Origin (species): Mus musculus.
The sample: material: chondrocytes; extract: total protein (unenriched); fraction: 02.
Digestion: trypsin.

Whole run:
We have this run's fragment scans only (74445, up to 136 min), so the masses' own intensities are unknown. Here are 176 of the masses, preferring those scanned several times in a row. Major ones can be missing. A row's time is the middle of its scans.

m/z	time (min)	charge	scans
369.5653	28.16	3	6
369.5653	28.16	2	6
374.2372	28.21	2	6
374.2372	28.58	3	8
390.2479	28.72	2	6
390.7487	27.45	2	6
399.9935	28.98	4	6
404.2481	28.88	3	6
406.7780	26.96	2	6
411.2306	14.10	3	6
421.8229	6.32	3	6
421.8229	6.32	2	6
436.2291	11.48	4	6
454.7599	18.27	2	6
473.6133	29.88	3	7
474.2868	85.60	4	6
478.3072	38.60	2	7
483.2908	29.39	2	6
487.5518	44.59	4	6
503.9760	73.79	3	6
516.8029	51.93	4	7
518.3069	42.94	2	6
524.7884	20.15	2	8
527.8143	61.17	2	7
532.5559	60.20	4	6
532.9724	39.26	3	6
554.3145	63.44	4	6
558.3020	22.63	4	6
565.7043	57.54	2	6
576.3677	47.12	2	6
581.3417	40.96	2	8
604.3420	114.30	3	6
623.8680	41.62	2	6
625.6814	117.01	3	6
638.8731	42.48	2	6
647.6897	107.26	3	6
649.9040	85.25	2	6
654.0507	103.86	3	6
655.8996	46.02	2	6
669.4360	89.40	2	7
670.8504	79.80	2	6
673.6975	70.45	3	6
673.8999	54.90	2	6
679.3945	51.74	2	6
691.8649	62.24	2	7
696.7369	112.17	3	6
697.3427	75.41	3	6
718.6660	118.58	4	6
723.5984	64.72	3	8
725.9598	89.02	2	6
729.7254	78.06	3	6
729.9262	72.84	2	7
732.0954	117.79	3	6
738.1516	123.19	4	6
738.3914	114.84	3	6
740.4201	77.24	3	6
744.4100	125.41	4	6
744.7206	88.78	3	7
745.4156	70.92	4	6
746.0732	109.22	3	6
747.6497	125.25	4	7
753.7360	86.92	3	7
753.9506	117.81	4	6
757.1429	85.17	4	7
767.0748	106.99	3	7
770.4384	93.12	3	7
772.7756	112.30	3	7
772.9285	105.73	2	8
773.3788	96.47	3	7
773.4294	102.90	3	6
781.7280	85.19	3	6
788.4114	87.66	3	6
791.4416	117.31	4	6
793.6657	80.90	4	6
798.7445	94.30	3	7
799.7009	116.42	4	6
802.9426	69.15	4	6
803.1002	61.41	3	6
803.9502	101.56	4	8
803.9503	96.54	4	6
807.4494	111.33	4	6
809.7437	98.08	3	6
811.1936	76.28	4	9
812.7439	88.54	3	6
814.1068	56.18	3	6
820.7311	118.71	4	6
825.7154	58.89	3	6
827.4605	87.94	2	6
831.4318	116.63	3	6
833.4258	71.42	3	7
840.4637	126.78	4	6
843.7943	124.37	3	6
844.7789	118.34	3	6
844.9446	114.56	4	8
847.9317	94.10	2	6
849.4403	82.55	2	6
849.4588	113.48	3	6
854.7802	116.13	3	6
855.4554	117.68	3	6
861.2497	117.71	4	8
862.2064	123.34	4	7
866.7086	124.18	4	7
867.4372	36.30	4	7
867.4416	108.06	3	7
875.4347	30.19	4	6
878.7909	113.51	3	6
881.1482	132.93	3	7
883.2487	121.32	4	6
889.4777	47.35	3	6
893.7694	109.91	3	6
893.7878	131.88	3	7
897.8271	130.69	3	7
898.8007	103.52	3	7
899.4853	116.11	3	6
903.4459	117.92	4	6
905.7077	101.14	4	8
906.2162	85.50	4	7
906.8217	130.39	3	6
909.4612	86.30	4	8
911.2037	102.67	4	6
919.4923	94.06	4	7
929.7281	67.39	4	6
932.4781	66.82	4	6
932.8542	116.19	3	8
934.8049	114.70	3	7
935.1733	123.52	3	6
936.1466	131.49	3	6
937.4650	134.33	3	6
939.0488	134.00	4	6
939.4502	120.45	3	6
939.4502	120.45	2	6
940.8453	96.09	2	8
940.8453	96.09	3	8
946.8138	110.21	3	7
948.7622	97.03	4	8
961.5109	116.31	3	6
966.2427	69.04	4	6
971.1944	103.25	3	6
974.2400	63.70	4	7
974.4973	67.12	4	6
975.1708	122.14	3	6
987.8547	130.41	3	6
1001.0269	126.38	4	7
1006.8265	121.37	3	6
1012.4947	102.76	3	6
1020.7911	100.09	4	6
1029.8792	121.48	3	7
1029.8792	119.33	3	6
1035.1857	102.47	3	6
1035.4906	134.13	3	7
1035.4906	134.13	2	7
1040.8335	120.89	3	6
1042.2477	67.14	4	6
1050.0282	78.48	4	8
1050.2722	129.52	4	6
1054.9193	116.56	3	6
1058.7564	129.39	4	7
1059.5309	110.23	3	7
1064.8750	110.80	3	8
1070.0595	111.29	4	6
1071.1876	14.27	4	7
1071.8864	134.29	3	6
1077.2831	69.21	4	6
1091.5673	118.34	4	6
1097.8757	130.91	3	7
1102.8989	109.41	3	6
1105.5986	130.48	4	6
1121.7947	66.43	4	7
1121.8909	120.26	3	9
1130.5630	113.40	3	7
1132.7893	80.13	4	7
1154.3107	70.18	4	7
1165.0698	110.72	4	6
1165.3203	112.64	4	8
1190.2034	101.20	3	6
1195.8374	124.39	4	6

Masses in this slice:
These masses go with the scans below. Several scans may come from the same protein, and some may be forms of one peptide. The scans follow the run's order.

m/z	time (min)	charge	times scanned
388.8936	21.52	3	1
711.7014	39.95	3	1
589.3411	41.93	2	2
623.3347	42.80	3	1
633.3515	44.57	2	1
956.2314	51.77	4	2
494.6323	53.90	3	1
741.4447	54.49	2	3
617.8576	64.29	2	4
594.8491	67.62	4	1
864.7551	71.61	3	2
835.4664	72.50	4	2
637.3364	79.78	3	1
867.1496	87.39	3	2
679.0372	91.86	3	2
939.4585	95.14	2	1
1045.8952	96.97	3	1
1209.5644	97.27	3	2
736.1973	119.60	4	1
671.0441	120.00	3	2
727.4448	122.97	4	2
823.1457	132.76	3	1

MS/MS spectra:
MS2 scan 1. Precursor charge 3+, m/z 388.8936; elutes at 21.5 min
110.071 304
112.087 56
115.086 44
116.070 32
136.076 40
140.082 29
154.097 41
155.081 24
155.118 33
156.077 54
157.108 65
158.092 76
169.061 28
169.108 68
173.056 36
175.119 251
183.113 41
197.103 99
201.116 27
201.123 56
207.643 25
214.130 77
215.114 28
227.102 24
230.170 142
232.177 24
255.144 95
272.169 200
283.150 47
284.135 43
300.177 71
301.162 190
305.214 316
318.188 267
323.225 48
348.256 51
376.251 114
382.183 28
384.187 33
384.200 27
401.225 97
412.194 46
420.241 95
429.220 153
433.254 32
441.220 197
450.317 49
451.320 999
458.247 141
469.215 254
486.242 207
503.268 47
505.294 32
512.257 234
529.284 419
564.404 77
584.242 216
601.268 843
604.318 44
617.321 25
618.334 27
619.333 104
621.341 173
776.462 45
What it could be:
1) RGSQGDIK[+304.2071]	confident, 99%
Annotated peaks: y1 (451.32), b6 (601.27), intact tag (305.21), b5-NH3 (469.22), b6-NH3 (584.24), b5 (486.24), b3 (301.16), b4 (429.22), a5 (458.25), b2-NH3 (197.10), a4 (401.23), b2 (214.13), y2 (564.40), immonium R-NH3 (112.09), b3-H2O (283.15), b4-NH3 (412.19), b3-NH3 (284.14), int(GD) (173.06), b4++ (215.11)

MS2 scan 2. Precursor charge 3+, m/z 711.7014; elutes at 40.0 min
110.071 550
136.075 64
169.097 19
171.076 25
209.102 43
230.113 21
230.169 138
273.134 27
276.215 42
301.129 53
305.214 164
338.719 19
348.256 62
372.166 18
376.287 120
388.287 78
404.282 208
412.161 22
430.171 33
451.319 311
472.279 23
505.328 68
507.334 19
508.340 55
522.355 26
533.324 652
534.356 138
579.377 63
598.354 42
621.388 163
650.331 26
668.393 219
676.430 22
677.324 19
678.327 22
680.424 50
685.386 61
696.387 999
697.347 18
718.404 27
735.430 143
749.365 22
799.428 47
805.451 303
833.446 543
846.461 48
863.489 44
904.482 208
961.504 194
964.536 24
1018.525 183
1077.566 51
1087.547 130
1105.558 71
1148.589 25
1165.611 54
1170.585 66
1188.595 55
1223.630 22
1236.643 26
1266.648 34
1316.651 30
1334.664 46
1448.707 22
What it could be:
1) [+304.2071]-VEYHAGGSTQNSM[+15.9949]K[+304.2071]	confident, 99%
Annotated peaks: b3 (696.39), b2 (533.32), immonium H (110.07), b4 (833.45), y1 (451.32), a4 (805.45), a3 (668.39), b1 (404.28), b5 (904.48), b6 (961.50), b7 (1018.53), intact tag (305.21), y3-CH4SO (621.39), y4-CH4SO (735.43), y2-CH4SO (534.36), b8-H2O (1087.55), a1 (376.29), b8 (1105.56), a2 (505.33), immonium Y (136.08), y3 (685.39), b9-H2O (1188.60), y9-CH4SO (1165.61), int(YH) (301.13), a8 (1077.57), y4 (799.43), b10 (1334.66), y5-CH4SO (863.49), int(HA) (209.10), y2 (598.35), int(EYH) (430.17), b10-H2O (1316.65), int(YH-CO) (273.13), y10-CH4SO (1236.64), y6-CH4SO (964.54), int(EYH-H2O) (412.16), b11 (1448.71), int(TQ) (230.11), int(YHA) (372.17)

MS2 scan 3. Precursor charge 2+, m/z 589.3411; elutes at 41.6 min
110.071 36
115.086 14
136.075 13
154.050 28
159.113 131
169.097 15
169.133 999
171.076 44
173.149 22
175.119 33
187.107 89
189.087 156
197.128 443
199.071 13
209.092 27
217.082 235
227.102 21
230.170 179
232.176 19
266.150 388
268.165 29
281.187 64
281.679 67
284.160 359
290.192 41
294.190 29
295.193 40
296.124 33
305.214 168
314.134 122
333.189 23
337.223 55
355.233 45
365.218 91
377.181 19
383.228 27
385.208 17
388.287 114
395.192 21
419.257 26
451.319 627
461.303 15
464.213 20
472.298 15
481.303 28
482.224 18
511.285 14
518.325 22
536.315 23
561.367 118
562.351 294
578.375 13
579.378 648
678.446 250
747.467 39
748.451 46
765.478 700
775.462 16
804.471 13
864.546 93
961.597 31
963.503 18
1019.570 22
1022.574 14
What it could be:
1) SEPVSVQK[+304.2071]	confident, 99%
Annotated peaks: int(PV-CO) (169.13), y4 (765.48), y2 (579.38), y1 (451.32), int(PV) (197.13), int(PVS-H2O) (266.15), int(PVS) (284.16), y2-NH3 (562.35), y3 (678.45), b2 (217.08), intact tag (305.21), a2 (189.09), int(VS-CO) (159.11), b3 (314.13), y2-H2O (561.37), y5 (864.55), int(VS) (187.11), y4-NH3 (748.45), y4-H2O (747.47), b3-H2O (296.12), y6 (961.60), y6++ (481.30), int(PVSV) (383.23), int(EP-H2O) (209.09), int(EP) (227.10), b4-H2O (395.19), b5-H2O (482.22), int(VS-H2O) (169.10), y6-H2O++ (472.30), int(PVSVQ) (511.29), b2-H2O (199.07)

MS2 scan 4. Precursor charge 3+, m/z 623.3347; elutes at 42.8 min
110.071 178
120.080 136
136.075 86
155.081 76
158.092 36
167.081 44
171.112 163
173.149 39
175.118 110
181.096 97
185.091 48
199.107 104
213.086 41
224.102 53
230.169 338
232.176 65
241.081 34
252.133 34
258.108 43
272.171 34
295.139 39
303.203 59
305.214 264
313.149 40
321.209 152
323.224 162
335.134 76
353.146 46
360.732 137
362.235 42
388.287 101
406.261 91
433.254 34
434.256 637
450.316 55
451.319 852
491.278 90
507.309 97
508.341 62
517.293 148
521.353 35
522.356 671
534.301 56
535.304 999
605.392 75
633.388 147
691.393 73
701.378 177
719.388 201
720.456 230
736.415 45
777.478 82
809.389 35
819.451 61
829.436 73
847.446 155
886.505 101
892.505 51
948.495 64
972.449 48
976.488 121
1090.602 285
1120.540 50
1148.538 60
What it could be:
1) [+304.2071]-ETPSQEN[+0.9840]GPTAK[+304.2071]	confident, 99%
Annotated peaks: b2 (535.30), y1 (451.32), y2 (522.36), b1 (434.26), intact tag (305.21), y4 (720.46), b4 (719.39), b4-H2O (701.38), int(TP-CO) (171.11), b5 (847.45), b2-H2O (517.29), y4++ (360.73), b6 (976.49), int(TP) (199.11), int(TP-H2O) (181.10), a2 (507.31), a1 (406.26), y5 (777.48), int(GP) (155.08), y3-H2O (605.39), b5-H2O (829.44), a4 (691.39), a6 (948.50), a5 (819.45), b8 (1148.54), y3-H2O++ (303.20), y6 (892.51), a8 (1120.54), int(PS) (185.09), int(PS-H2O) (167.08), int(QE) (258.11), int(PSQ) (313.15), int(PSQ-H2O) (295.14)

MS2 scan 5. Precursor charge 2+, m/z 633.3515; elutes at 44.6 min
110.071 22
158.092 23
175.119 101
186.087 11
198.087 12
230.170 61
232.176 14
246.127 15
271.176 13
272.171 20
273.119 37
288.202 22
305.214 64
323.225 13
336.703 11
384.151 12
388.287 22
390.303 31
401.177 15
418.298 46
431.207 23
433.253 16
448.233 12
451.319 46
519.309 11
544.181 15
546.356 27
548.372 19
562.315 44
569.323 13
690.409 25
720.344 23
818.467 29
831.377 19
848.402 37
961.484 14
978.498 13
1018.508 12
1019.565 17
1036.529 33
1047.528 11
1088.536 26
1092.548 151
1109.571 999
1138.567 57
What it could be:
1) [+304.2071]-IQSGQC[+57.0215]LR	confident, 99%
Annotated peaks: y1 (175.12), intact tag (305.21), b1 (418.30), y7 (848.40), int(QSG) (273.12), a1 (390.30), b5 (818.47), b2 (546.36), b4 (690.41), y3-NH3 (431.21), y6 (720.34), y1-NH3 (158.09), y2 (288.20), y7-NH3 (831.38), int(QSGQ) (401.18), b6 (978.50), y2-NH3 (271.18), y3 (448.23)

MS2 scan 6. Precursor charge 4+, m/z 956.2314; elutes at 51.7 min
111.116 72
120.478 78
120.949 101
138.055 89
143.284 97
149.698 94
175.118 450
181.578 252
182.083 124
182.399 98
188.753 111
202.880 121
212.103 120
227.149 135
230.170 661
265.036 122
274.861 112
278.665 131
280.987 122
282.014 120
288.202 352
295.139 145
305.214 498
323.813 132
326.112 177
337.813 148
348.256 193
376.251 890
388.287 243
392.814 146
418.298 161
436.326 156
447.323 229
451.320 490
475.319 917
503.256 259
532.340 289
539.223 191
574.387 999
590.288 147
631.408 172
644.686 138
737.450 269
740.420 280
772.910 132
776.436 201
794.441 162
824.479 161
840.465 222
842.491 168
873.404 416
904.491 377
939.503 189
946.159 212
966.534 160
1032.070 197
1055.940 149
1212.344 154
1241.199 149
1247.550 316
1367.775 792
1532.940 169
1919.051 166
What it could be:
1) [+304.2071]-K[+304.2071]ANSTQEPSQQPASSGASPLSASEGPESPGSSR	probable, 90%
Annotated peaks: b7 (1367.78), intact tag (305.21), y1 (175.12), y9 (873.40), b11++ (904.49), y13 (1247.55), y5 (503.26), b10++ (840.47), b9++ (776.44), y6 (590.29)

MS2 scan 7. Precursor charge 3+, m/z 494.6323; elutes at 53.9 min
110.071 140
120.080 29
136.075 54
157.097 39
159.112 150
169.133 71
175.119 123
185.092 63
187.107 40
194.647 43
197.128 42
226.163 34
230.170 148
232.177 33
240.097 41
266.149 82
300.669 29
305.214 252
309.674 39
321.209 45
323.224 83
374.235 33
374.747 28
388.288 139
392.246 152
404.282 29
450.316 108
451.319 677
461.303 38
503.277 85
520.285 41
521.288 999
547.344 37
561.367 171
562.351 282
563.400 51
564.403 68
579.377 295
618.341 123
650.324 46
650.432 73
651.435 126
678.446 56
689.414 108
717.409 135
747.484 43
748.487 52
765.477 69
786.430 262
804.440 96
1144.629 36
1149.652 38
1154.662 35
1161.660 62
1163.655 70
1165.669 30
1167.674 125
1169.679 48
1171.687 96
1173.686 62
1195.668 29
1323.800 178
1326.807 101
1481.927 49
Relative to scan 3, the neutral mass is about 304.21 Da heavier. The peaks in common include that scan's y1, y2, y3 and y4. Moved by the same mass: scan 3's b2 to 521.29, b3 to 618.34.
What it could be:
1) [+304.2071]-SEPVSVQK[+304.2071]	confident, 99%
Annotated peaks: b2 (521.29), y1 (451.32), y2 (579.38), y2-NH3 (562.35), b5-H2O (786.43), intact tag (305.21), y2-H2O (561.37), b1 (392.25), int(VS-CO) (159.11), b4 (717.41), b3 (618.34), a4 (689.41), b5 (804.44), b2-H2O (503.28), int(PV-CO) (169.13), y4 (765.48), y3 (678.45), int(PV) (197.13), int(VS) (187.11), y1++ (226.16), y4-H2O++ (374.24)

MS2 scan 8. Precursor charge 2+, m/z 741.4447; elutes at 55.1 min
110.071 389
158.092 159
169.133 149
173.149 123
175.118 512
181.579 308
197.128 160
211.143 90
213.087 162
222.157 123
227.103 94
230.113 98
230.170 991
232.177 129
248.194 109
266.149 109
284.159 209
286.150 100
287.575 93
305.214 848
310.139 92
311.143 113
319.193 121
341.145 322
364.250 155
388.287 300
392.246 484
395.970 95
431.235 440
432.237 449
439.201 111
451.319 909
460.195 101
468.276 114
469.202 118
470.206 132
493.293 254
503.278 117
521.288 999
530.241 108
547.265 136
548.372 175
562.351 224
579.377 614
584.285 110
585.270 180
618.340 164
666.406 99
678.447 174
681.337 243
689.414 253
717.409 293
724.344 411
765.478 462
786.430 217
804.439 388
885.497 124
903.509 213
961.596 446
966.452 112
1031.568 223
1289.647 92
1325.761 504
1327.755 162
Same neutral mass as scan 7, in a different charge state. The peaks in common include scan 7's b2, b3, b4, b5, y1, y2, y3 and y4.
What it could be:
1) [+304.2071]-SEPVSVQK[+304.2071]	confident, 99%
Annotated peaks: b2 (521.29), y1 (451.32), intact tag (305.21), y2 (579.38), b1 (392.25), y4 (765.48), y6 (961.60), b5 (804.44), b4 (717.41), a2 (493.29), a4 (689.41), y2-NH3 (562.35), b7 (1031.57), b5-H2O (786.43), b6 (903.51), int(PVS) (284.16), y3 (678.45), b3 (618.34), a1 (364.25), b6-H2O (885.50), b2-H2O (503.28), int(PVS-H2O) (266.15)

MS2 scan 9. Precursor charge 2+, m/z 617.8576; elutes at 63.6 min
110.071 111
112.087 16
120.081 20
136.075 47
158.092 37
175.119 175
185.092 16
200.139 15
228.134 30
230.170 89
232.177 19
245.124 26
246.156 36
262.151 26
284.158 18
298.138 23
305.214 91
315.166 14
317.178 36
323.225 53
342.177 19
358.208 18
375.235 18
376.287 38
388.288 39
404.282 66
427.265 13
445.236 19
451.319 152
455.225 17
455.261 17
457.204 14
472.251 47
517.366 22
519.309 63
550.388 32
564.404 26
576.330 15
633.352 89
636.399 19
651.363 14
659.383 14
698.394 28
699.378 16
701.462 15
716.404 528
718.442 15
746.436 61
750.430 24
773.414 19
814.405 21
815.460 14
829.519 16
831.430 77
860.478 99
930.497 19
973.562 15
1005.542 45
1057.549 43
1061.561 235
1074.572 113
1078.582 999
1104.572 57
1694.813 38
What it could be:
1) [+304.2071]-VN[+0.9840]GGLNLSR	confident, 99%
Annotated peaks: y7 (716.40), y1 (175.12), b6 (860.48), intact tag (305.21), b4 (633.35), y8 (831.43), b1 (404.28), b2 (519.31), b5 (746.44), y4-NH3 (472.25), a1 (376.29), y1-NH3 (158.09), int(GGL) (228.13), y7-H2O (698.39), y2-NH3 (245.12), y2 (262.15), y8-NH3 (814.41), int(GGLN) (342.18), y3 (375.24), y3-NH3 (358.21), immonium R-NH3 (112.09), y7-NH3 (699.38), b7 (973.56), b3 (576.33), a5 (718.44), int(NLS) (315.17), y6 (659.38)

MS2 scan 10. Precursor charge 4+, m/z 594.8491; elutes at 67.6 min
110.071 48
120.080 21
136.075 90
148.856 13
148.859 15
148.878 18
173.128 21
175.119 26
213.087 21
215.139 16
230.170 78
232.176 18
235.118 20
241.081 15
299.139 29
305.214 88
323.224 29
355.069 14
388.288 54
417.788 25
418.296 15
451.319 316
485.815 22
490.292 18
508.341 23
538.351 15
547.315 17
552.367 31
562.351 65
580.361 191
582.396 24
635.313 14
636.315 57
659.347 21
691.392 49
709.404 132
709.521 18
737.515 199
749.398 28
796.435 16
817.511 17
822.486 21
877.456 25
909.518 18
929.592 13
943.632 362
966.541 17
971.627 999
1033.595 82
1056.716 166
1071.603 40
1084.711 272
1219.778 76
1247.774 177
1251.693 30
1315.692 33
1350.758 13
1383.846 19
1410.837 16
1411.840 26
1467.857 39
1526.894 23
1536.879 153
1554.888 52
What it could be:
1) [+304.2071]-K[+304.2071]PHIYYGSLEEK[+304.2071]	confident, 99%
Annotated peaks: b3 (971.63), a3 (943.63), y1 (451.32), b4 (1084.71), b1 (737.52), y2 (580.36), b5 (1247.77), a4 (1056.72), b8-H2O (1536.88), y3 (709.40), immonium Y (136.08), intact tag (305.21), a5 (1219.78), y2-H2O (562.35), b8 (1554.89), y3-H2O (691.39), immonium H (110.07), b7 (1467.86), b6 13C (1411.84), b2++ (417.79), a8 (1526.89), y4 (822.49), int(PH) (235.12), a1 (709.52), y5 (909.52), y6 (966.54), b6 (1410.84)

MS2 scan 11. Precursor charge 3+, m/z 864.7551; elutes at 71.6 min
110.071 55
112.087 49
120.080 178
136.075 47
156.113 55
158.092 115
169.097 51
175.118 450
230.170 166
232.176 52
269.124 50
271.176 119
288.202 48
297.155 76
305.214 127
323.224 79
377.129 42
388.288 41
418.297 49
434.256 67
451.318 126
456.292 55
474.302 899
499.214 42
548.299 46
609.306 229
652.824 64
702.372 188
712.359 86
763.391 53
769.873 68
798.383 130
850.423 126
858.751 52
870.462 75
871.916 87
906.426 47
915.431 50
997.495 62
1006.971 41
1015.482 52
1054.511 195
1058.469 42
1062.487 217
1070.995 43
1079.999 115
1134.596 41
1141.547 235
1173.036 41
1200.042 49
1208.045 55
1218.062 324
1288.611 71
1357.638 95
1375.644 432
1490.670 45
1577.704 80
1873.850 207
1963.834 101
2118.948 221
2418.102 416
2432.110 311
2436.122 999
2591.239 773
What it could be:
1) [+304.2071]-EERPAQSDSFSGFSSSDSVLR	confident, 99%
Annotated peaks: y4 (474.30), y1 (175.12), y13 (1375.64), y11 (1141.55), b8++ (609.31), b17 (2118.95), y18 (1873.85), y10 (1054.51), b3-NH3 (702.37), immonium F (120.08), b12++ (798.38), intact tag (305.21), y8 (850.42), y2-NH3 (271.18), y20++ (1080.00), y1-NH3 (158.09), y13-H2O (1357.64), b13++ (871.92), y15 (1577.70), int(PAQ) (297.16), b5-NH3 (870.46), y12 (1288.61), b11++ (769.87), b1 (434.26), b9++ (652.82), y9 (997.50), y4-H2O (456.29), y7 (763.39), y19++ (1015.48), prec-H2O+++ (858.75), int(PA) (169.10), b14++ (915.43), immonium R-NH3 (112.09), y2 (288.20), b14-H2O++ (906.43), y14 (1490.67), y20-H2O++ (1071.00), int(SSSD) (377.13), int(PAQSD) (499.21), y19-NH3++ (1006.97)

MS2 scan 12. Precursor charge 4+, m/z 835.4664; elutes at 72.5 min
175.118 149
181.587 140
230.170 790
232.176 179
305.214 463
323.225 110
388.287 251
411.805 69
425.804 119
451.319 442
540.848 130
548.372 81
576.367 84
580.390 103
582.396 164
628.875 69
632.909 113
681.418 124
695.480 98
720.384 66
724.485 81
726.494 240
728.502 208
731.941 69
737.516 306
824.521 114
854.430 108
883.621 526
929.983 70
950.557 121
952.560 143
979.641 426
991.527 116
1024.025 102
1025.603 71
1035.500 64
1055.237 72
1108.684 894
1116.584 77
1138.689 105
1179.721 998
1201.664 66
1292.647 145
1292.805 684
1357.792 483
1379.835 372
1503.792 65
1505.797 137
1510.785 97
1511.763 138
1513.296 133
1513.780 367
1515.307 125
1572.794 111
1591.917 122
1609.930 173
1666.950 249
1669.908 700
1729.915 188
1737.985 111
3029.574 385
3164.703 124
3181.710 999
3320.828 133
What it could be:
1) [+304.2071]-K[+304.2071]LEEALSTEGAEDTGNSDK[+304.2071]K[+304.2071]	confident, 99%
Annotated peaks: b5 (1179.72), b4 (1108.68), b6 (1292.81), y2 (883.62), y7 (1357.79), intact tag (305.21), y1 (451.32), b3 (979.64), b7 (1379.84), b1 (737.52), b10 (1666.95), y11 (1729.92), b9 (1609.93), b7-H2O++ (681.42), b9-H2O (1591.92), b2++ (425.80), b13++ (991.53), b11 (1737.99), y14++ (1024.03), y12++ (929.98), y6++ (628.88), b8-H2O++ (731.94)

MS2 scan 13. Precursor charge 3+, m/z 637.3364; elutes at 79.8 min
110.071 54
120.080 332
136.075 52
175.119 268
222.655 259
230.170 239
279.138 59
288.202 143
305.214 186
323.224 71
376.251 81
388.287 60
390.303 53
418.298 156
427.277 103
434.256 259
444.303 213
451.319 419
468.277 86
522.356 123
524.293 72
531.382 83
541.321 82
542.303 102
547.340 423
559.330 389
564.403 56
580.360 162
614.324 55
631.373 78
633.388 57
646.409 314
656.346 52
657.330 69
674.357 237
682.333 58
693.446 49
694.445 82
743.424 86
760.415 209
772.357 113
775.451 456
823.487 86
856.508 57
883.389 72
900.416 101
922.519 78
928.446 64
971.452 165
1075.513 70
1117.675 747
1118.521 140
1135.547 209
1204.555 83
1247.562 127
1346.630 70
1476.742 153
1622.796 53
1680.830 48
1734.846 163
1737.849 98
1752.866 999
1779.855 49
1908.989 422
What it could be:
1) [+304.2071]-ELVEFAQDDDRLR	confident, 99%
Annotated peaks: b4 (775.45), b2 (547.34), y4 (559.33), immonium F (120.08), b3 (646.41), y1 (175.12), b1 (434.26), y3++ (222.66), y5 (674.36), y3 (444.30), y9 (1135.55), intact tag (305.21), y8-NH3 (971.45), y12 (1476.74), y2 (288.20), y9-NH3 (1118.52), y10-NH3 (1247.56), y6-NH3 (772.36), y3-NH3 (427.28), y4-NH3 (542.30), y7-NH3 (900.42), y4-H2O (541.32), b5 (922.52), y11-NH3 (1346.63), y5-NH3 (657.33), y11++ (682.33), b11 (1622.80), y5-H2O (656.35)

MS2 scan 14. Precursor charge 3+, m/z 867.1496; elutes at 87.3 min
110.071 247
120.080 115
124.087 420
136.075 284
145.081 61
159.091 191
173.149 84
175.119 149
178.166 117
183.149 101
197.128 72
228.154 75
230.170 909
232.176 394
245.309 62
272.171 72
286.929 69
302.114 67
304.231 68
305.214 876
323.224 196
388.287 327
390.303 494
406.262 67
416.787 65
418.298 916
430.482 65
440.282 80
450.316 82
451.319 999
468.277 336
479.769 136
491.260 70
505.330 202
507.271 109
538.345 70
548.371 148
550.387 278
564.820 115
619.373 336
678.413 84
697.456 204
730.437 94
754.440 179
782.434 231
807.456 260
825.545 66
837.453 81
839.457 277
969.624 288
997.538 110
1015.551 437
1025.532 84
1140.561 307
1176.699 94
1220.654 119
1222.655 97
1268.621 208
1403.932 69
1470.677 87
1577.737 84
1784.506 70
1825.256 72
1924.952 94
What it could be:
1) [+304.2071]-ISNYGWDQSDK[+304.2071]FVK[+304.2071]	confident, 99%
Annotated peaks: y1 (451.32), b1 (418.30), intact tag (305.21), a1 (390.30), b3 (619.37), b7 (1140.56), immonium Y (136.08), y2 (550.39), b5 (839.46), b4 (782.43), b8 (1268.62), y3 (697.46), b2 (505.33), immonium W (159.09), a4 (754.44), immonium F (120.08), a6 (997.54), y7++ (730.44), b10 (1470.68), b6 (1025.53), int(WD) (302.11)

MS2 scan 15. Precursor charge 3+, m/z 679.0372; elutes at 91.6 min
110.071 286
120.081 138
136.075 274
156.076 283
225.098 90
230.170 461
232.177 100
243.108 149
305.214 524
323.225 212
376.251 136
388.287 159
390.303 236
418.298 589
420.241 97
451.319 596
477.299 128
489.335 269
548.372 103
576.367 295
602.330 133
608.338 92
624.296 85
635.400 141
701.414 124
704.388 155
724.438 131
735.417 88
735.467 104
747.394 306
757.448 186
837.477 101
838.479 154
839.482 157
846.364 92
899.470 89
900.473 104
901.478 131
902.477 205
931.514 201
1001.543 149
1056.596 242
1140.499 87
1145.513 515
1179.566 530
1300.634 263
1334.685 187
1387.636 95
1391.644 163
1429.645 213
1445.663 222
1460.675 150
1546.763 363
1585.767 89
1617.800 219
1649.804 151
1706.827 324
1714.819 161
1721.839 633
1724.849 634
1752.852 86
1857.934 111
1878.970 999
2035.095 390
What it could be:
1) [+304.2071]-LAPDYDALDVANK[+304.2071] with a sodium ion in place of a proton (+21.982 Da); the site is not settled	probable, 90%
Annotated peaks: y1 (451.32), b1 (418.30), intact tag (305.21), prec (2035.10), y11 (1546.76), immonium Y (136.08), b2 (489.34), b9 (1300.63), y7 (1056.60), a1 (390.30), y12 (1617.80), y9 (1334.69), b4 (701.41), y4 (735.47)

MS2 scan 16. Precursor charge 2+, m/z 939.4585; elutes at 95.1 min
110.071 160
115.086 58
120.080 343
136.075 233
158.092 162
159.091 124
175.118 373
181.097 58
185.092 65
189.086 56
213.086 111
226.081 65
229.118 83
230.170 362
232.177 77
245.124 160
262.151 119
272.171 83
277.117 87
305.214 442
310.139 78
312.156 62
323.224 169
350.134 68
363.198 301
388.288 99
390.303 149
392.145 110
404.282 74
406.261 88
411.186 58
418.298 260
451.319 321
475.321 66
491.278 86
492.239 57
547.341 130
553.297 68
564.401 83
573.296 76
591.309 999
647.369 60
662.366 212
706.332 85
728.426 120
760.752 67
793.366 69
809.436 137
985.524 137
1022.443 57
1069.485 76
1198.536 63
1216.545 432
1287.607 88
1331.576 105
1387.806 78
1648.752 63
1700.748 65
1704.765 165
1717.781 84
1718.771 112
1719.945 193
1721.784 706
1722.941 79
What it could be:
1) [+304.2071]-LEDFEFSDVETSR	confident, 99%
Annotated peaks: y5 (591.31), intact tag (305.21), y10 (1216.55), y1 (175.12), immonium F (120.08), y3 (363.20), b1 (418.30), b3 (662.37), y1-NH3 (158.09), y2-NH3 (245.12), a1 (390.30), b4 (809.44), b2 (547.34), y2 (262.15), int(EDF) (392.15), y11 (1331.58), b8 (1287.61), int(FE) (277.12), y6 (706.33), int(VE) (229.12), y5-H2O (573.30), y9 (1069.49), y7 (793.37), int(FSD) (350.13), y10-H2O (1198.54), y4 (492.24), int(TS) (189.09)

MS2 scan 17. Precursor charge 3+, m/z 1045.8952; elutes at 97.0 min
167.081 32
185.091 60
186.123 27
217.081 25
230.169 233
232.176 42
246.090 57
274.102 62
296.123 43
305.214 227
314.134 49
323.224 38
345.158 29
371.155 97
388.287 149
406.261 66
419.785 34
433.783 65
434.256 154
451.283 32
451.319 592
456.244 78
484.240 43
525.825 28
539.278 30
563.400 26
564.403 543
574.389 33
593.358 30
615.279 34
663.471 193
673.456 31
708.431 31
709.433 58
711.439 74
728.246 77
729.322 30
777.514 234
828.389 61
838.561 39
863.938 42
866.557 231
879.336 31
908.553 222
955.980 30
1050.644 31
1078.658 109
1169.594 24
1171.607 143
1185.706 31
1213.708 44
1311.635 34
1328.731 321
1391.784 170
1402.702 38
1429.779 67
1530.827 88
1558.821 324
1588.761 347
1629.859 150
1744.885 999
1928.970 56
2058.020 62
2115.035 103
What it could be:
1) [+304.2071]-EK[+304.2071]PSYDTEADPSEGLMNVLK[+304.2071]	confident, 99%
Annotated peaks: b10 (1744.89), y1 (451.32), y2 (564.40), b8 (1558.82), b6 (1328.73), y4 (777.51), b2 (866.56), intact tag (305.21), y5 (908.55), y3 (663.47), y10 (1391.78), b1 (434.26), b9 (1629.86), y7 (1078.66), b14 (2115.04), int(ADPS) (371.16), a8 (1530.83), b7 (1429.78), a1 (406.26), b2++ (433.78), b13 (2058.02), int(SEG) (274.10), int(PS) (185.09), int(MN) (246.09), b12 (1928.97), int(PSE) (314.13), b5 (1213.71), int(PSE-H2O) (296.12), int(PSEGL) (484.24), b10-H2O++ (863.94), a2 (838.56), int(PSEGLM) (615.28), int(PS-H2O) (167.08), a5 (1185.71), b4 (1050.64), b12-H2O++ (955.98), int(MNV) (345.16), b4++ (525.83), int(DT) (217.08)

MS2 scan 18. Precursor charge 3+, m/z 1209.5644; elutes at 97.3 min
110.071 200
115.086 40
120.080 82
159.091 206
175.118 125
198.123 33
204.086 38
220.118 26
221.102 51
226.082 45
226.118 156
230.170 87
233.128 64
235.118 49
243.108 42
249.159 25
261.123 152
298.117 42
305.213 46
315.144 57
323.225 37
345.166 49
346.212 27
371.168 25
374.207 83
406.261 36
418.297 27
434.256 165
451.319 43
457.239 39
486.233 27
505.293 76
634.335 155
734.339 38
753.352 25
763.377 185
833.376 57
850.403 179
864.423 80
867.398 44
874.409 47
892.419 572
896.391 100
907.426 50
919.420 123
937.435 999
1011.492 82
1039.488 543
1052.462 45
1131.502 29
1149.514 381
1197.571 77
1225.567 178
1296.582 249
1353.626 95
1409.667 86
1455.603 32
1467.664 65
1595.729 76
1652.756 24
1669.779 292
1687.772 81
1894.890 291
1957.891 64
What it could be:
1) [+304.2071]-EAEEEFWQNQHPQPYIFPDSPGGTSFER	confident, 99%
Annotated peaks: y9 (937.44), b5 (892.42), b6 (1039.49), y11 (1149.51), y15 (1669.78), y17 (1894.89), y12 (1296.58), immonium W (159.09), immonium H (110.07), b4 (763.38), y8 (850.40), b7 (1225.57), b1 (434.26), y3++ (226.12), b3 (634.34), y4-NH3++ (261.12), y1 (175.12), y9-H2O (919.42), b8 (1353.63), y13 (1409.67), int(PYI) (374.21), a6 (1011.49), immonium F (120.08), a5 (864.42), a7 (1197.57), b10 (1595.73), b2 (505.29), b9 (1467.66), b13 (1957.89), y8-NH3 (833.38), int(WQ) (315.14), int(HP) (235.12), b5-H2O (874.41), intact tag (305.21), y10 (1052.46), int(QN) (243.11), a1 (406.26), y11-H2O (1131.50), int(PQPY) (486.23), y7 (753.35), int(QNQ) (371.17), y15-NH3 (1652.76)

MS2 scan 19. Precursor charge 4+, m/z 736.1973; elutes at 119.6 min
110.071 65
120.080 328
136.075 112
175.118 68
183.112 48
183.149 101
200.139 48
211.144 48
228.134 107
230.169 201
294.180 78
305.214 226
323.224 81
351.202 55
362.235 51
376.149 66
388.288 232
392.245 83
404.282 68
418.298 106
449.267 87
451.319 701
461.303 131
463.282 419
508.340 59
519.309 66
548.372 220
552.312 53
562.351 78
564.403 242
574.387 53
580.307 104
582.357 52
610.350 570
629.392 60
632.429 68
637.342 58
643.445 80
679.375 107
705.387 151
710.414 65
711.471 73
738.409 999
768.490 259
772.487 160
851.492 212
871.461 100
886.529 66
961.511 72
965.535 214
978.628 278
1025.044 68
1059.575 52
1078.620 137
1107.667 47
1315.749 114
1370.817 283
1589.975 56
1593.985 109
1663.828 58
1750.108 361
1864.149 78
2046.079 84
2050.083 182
What it could be:
1) [+304.2071]-SAFQINLNPLK[+304.2071]EPLGFIK[+304.2071]	confident, 99%
Annotated peaks: b4 (738.41), y1 (451.32), b3 (610.35), b2 (463.28), y10 (1750.11), immonium F (120.08), y6 (978.63), y4 (768.49), y2 (564.40), intact tag (305.21), b6 (965.54), b5 (851.49), int(PLK[+304.2071]E) (772.49), b7 (1078.62), int(IN) (228.13), int(PL-CO) (183.15), b1 (392.25), int(PLK[+304.2071]) (643.45), y11 (1864.15), int(K[+304.2071]E) (562.35), y3 (711.47), a4 (710.41), a3 (582.36), int(PL) (211.14), int(IN-CO) (200.14), y7 (1107.67)

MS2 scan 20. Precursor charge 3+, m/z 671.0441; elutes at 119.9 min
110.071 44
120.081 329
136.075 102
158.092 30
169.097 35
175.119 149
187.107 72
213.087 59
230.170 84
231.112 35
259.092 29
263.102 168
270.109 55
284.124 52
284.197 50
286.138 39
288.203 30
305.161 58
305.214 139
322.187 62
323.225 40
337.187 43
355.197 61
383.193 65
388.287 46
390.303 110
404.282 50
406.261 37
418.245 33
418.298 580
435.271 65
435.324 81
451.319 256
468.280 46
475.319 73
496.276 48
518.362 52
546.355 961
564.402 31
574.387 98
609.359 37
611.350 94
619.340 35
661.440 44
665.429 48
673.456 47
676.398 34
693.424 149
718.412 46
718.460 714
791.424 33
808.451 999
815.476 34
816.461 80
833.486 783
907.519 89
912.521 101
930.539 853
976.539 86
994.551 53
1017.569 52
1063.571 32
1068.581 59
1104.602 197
What it could be:
1) [+304.2071]-LQFDVSSPN[+0.9840]GILLFR	confident, 99%
Annotated peaks: b4 (808.45), b2 (546.36), y8 (930.54), y7 (833.49), y6 (718.46), b1 (418.30), immonium F (120.08), y10 (1104.60), int(FD) (263.10), b3 (693.42), y1 (175.12), intact tag (305.21), a1 (390.30), b5 (907.52), b6-H2O (976.54), y7-NH3 (816.46), int(VS) (187.11), y3 (435.27), int(PN[+0.9840]GI) (383.19), y2 (322.19), int(PN[+0.9840]) (213.09), y2-NH3 (305.16), int(PN[+0.9840]G) (270.11), b6 (994.55), a2 (518.36), y9 (1017.57), int(GIL) (284.20), int(PN[+0.9840]GIL) (496.28), a3 (665.43), y5 (661.44), int(N[+0.9840]GI) (286.14), int(PN[+0.9840]GILL) (609.36), int(VS-H2O) (169.10), b3-NH3 (676.40), b4-NH3 (791.42), y3-NH3 (418.25), b7-H2O (1063.57), y1-NH3 (158.09)

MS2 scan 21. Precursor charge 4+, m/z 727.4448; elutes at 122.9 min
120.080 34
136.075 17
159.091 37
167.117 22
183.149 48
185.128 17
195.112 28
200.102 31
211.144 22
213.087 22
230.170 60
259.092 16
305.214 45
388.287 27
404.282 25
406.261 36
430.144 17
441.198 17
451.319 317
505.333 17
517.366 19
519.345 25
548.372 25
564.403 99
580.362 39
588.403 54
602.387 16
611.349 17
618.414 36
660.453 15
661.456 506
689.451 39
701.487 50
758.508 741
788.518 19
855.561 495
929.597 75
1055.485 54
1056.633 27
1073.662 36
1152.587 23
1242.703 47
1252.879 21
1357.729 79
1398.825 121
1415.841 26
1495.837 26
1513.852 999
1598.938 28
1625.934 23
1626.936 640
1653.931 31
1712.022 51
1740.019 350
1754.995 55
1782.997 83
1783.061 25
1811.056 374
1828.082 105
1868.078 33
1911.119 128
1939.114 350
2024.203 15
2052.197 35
What it could be:
1) [+304.2071]-TLVAVERPLDDIIAQLPPPIK[+304.2071]	confident, 99%
Annotated peaks: b11 (1513.85), y4 (758.51), b12 (1626.94), y3 (661.46), y5 (855.56), b14 (1811.06), b13 (1740.02), b15 (1939.11), y1 (451.32), a15 (1911.12), b10 (1398.83), y2 (564.40), a13 (1712.02), int(PL-CO) (183.15), intact tag (305.21), b4 (689.45), b1 (406.26), b7 (1073.66), b3 (618.41), b16 (2052.20), int(AQ) (200.10), int(PP) (195.11), a12 (1598.94), b7-NH3 (1056.63), b11-H2O (1495.84), b2 (519.35), a14 (1783.06), int(PL) (211.14), int(PP-CO) (167.12), b5 (788.52), int(IA) (185.13), int(PLDD) (441.20), a16 (2024.20)

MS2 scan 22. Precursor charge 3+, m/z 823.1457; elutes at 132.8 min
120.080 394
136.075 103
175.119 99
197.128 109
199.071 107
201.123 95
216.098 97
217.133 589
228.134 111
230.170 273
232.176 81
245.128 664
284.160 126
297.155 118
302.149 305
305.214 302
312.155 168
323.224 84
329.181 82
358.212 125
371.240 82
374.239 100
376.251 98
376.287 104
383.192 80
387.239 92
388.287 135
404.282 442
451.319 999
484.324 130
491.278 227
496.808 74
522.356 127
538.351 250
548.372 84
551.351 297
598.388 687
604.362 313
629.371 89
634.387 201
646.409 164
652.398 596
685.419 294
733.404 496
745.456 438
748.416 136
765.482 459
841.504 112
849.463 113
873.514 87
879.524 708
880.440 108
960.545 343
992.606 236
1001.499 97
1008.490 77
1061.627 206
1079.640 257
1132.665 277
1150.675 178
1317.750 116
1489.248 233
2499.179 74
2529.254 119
What it could be:
1) [+304.2071]-VFTLNLSAPFISQFFK[+304.2071]	confident, 99%
Annotated peaks: y1 (451.32), b5 (879.52), y2 (598.39), int(PF) (245.13), b3 (652.40), int(PF-CO) (217.13), b4 (765.48), b1 (404.28), y3 (745.46), immonium F (120.08), y5 (960.55), intact tag (305.21), b2 (551.35), b8-H2O (1132.67), b7 (1079.64), b6 (992.61), b7-H2O (1061.63), b3-H2O (634.39), b8 (1150.68), int(PFI) (358.21), y8 (1317.75), int(LN) (228.13), a1 (376.29), int(SQ) (216.10), int(LS) (201.12), y4 (873.51), int(TLN) (329.18)
Another precursor seems to contribute: [+304.2071]-VTNETLTLTFTVLQDIPVR/3 at m/z 822.14, with y1 (175.12), y3 (371.24), y4 (484.32), b4 (748.42), b5 (849.46)

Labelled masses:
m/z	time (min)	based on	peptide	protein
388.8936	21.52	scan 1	RGSQGDIK[+304.2071]	Pdlim5
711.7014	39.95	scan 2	[+304.2071]-VEYHAGGSTQNSM[+15.9949]K[+304.2071]	Adk
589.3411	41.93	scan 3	SEPVSVQK[+304.2071]	Pdlim5
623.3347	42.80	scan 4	[+304.2071]-ETPSQEN[+0.9840]GPTAK[+304.2071]	Ppm1g
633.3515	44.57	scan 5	[+304.2071]-IQSGQC[+57.0215]LR	Smu1
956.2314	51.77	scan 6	[+304.2071]-K[+304.2071]ANSTQEPSQQPASSGASPLSASEGPESPGSSR	Pdlim5
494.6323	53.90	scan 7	[+304.2071]-SEPVSVQK[+304.2071]	Pdlim5
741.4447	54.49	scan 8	[+304.2071]-SEPVSVQK[+304.2071]	Pdlim5
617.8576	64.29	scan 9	[+304.2071]-VN[+0.9840]GGLNLSR	Ppm1g
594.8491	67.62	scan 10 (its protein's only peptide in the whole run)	[+304.2071]-K[+304.2071]PHIYYGSLEEK[+304.2071]	Prpf4 (rests on one peptide)
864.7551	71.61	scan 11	[+304.2071]-EERPAQSDSFSGFSSSDSVLR	Rftn2
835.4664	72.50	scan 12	[+304.2071]-K[+304.2071]LEEALSTEGAEDTGNSDK[+304.2071]K[+304.2071]	Ppm1g
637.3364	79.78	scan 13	[+304.2071]-ELVEFAQDDDRLR	Clint1
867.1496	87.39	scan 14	[+304.2071]-ISNYGWDQSDK[+304.2071]FVK[+304.2071]	Cacybp
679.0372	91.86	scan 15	[+304.2071]-LAPDYDALDVANK[+304.2071] plus a sodium ion in place of a proton (+21.982 Da), site not determined	Rpl23a
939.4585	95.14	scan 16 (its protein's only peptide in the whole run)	[+304.2071]-LEDFEFSDVETSR	Nrk (rests on one peptide)
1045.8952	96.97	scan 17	[+304.2071]-EK[+304.2071]PSYDTEADPSEGLMNVLK[+304.2071]	Cacybp
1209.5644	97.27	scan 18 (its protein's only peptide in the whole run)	[+304.2071]-EAEEEFWQNQHPQPYIFPDSPGGTSFER	Ndufb9 (rests on one peptide)
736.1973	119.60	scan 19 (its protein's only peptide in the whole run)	[+304.2071]-SAFQINLNPLK[+304.2071]EPLGFIK[+304.2071]	Sypl1 (rests on one peptide)
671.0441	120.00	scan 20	[+304.2071]-LQFDVSSPN[+0.9840]GILLFR	Xpo7
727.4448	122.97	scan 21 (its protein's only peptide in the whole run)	[+304.2071]-TLVAVERPLDDIIAQLPPPIK[+304.2071]	Utp4 (rests on one peptide)
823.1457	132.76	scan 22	[+304.2071]-VFTLNLSAPFISQFFK[+304.2071]	Adk

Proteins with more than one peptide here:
- Scans 1, 3, 6, 7 and 8: 3 peptides of PDZ and LIM domain protein 5 (Pdlim5, Q8CI51). These scans cover residues 90-97, 226-233 and 305-337 of its 591 residues.
- Scans 2 and 22: 2 peptides of Adenosine kinase (Adk, P55264). These scans cover residues 74-87 and 208-223 of its 361 residues.
- Scans 4, 9 and 12: 3 peptides of Protein phosphatase 1G (Ppm1g, Q61074). These scans cover residues 198-209, 387-395 and 518-537 of its 542 residues.
- Scans 14 and 17: 2 peptides of Calcyclin-binding protein (Cacybp, Q9CXW3). These scans cover residues 76-89 and 178-197 of its 229 residues.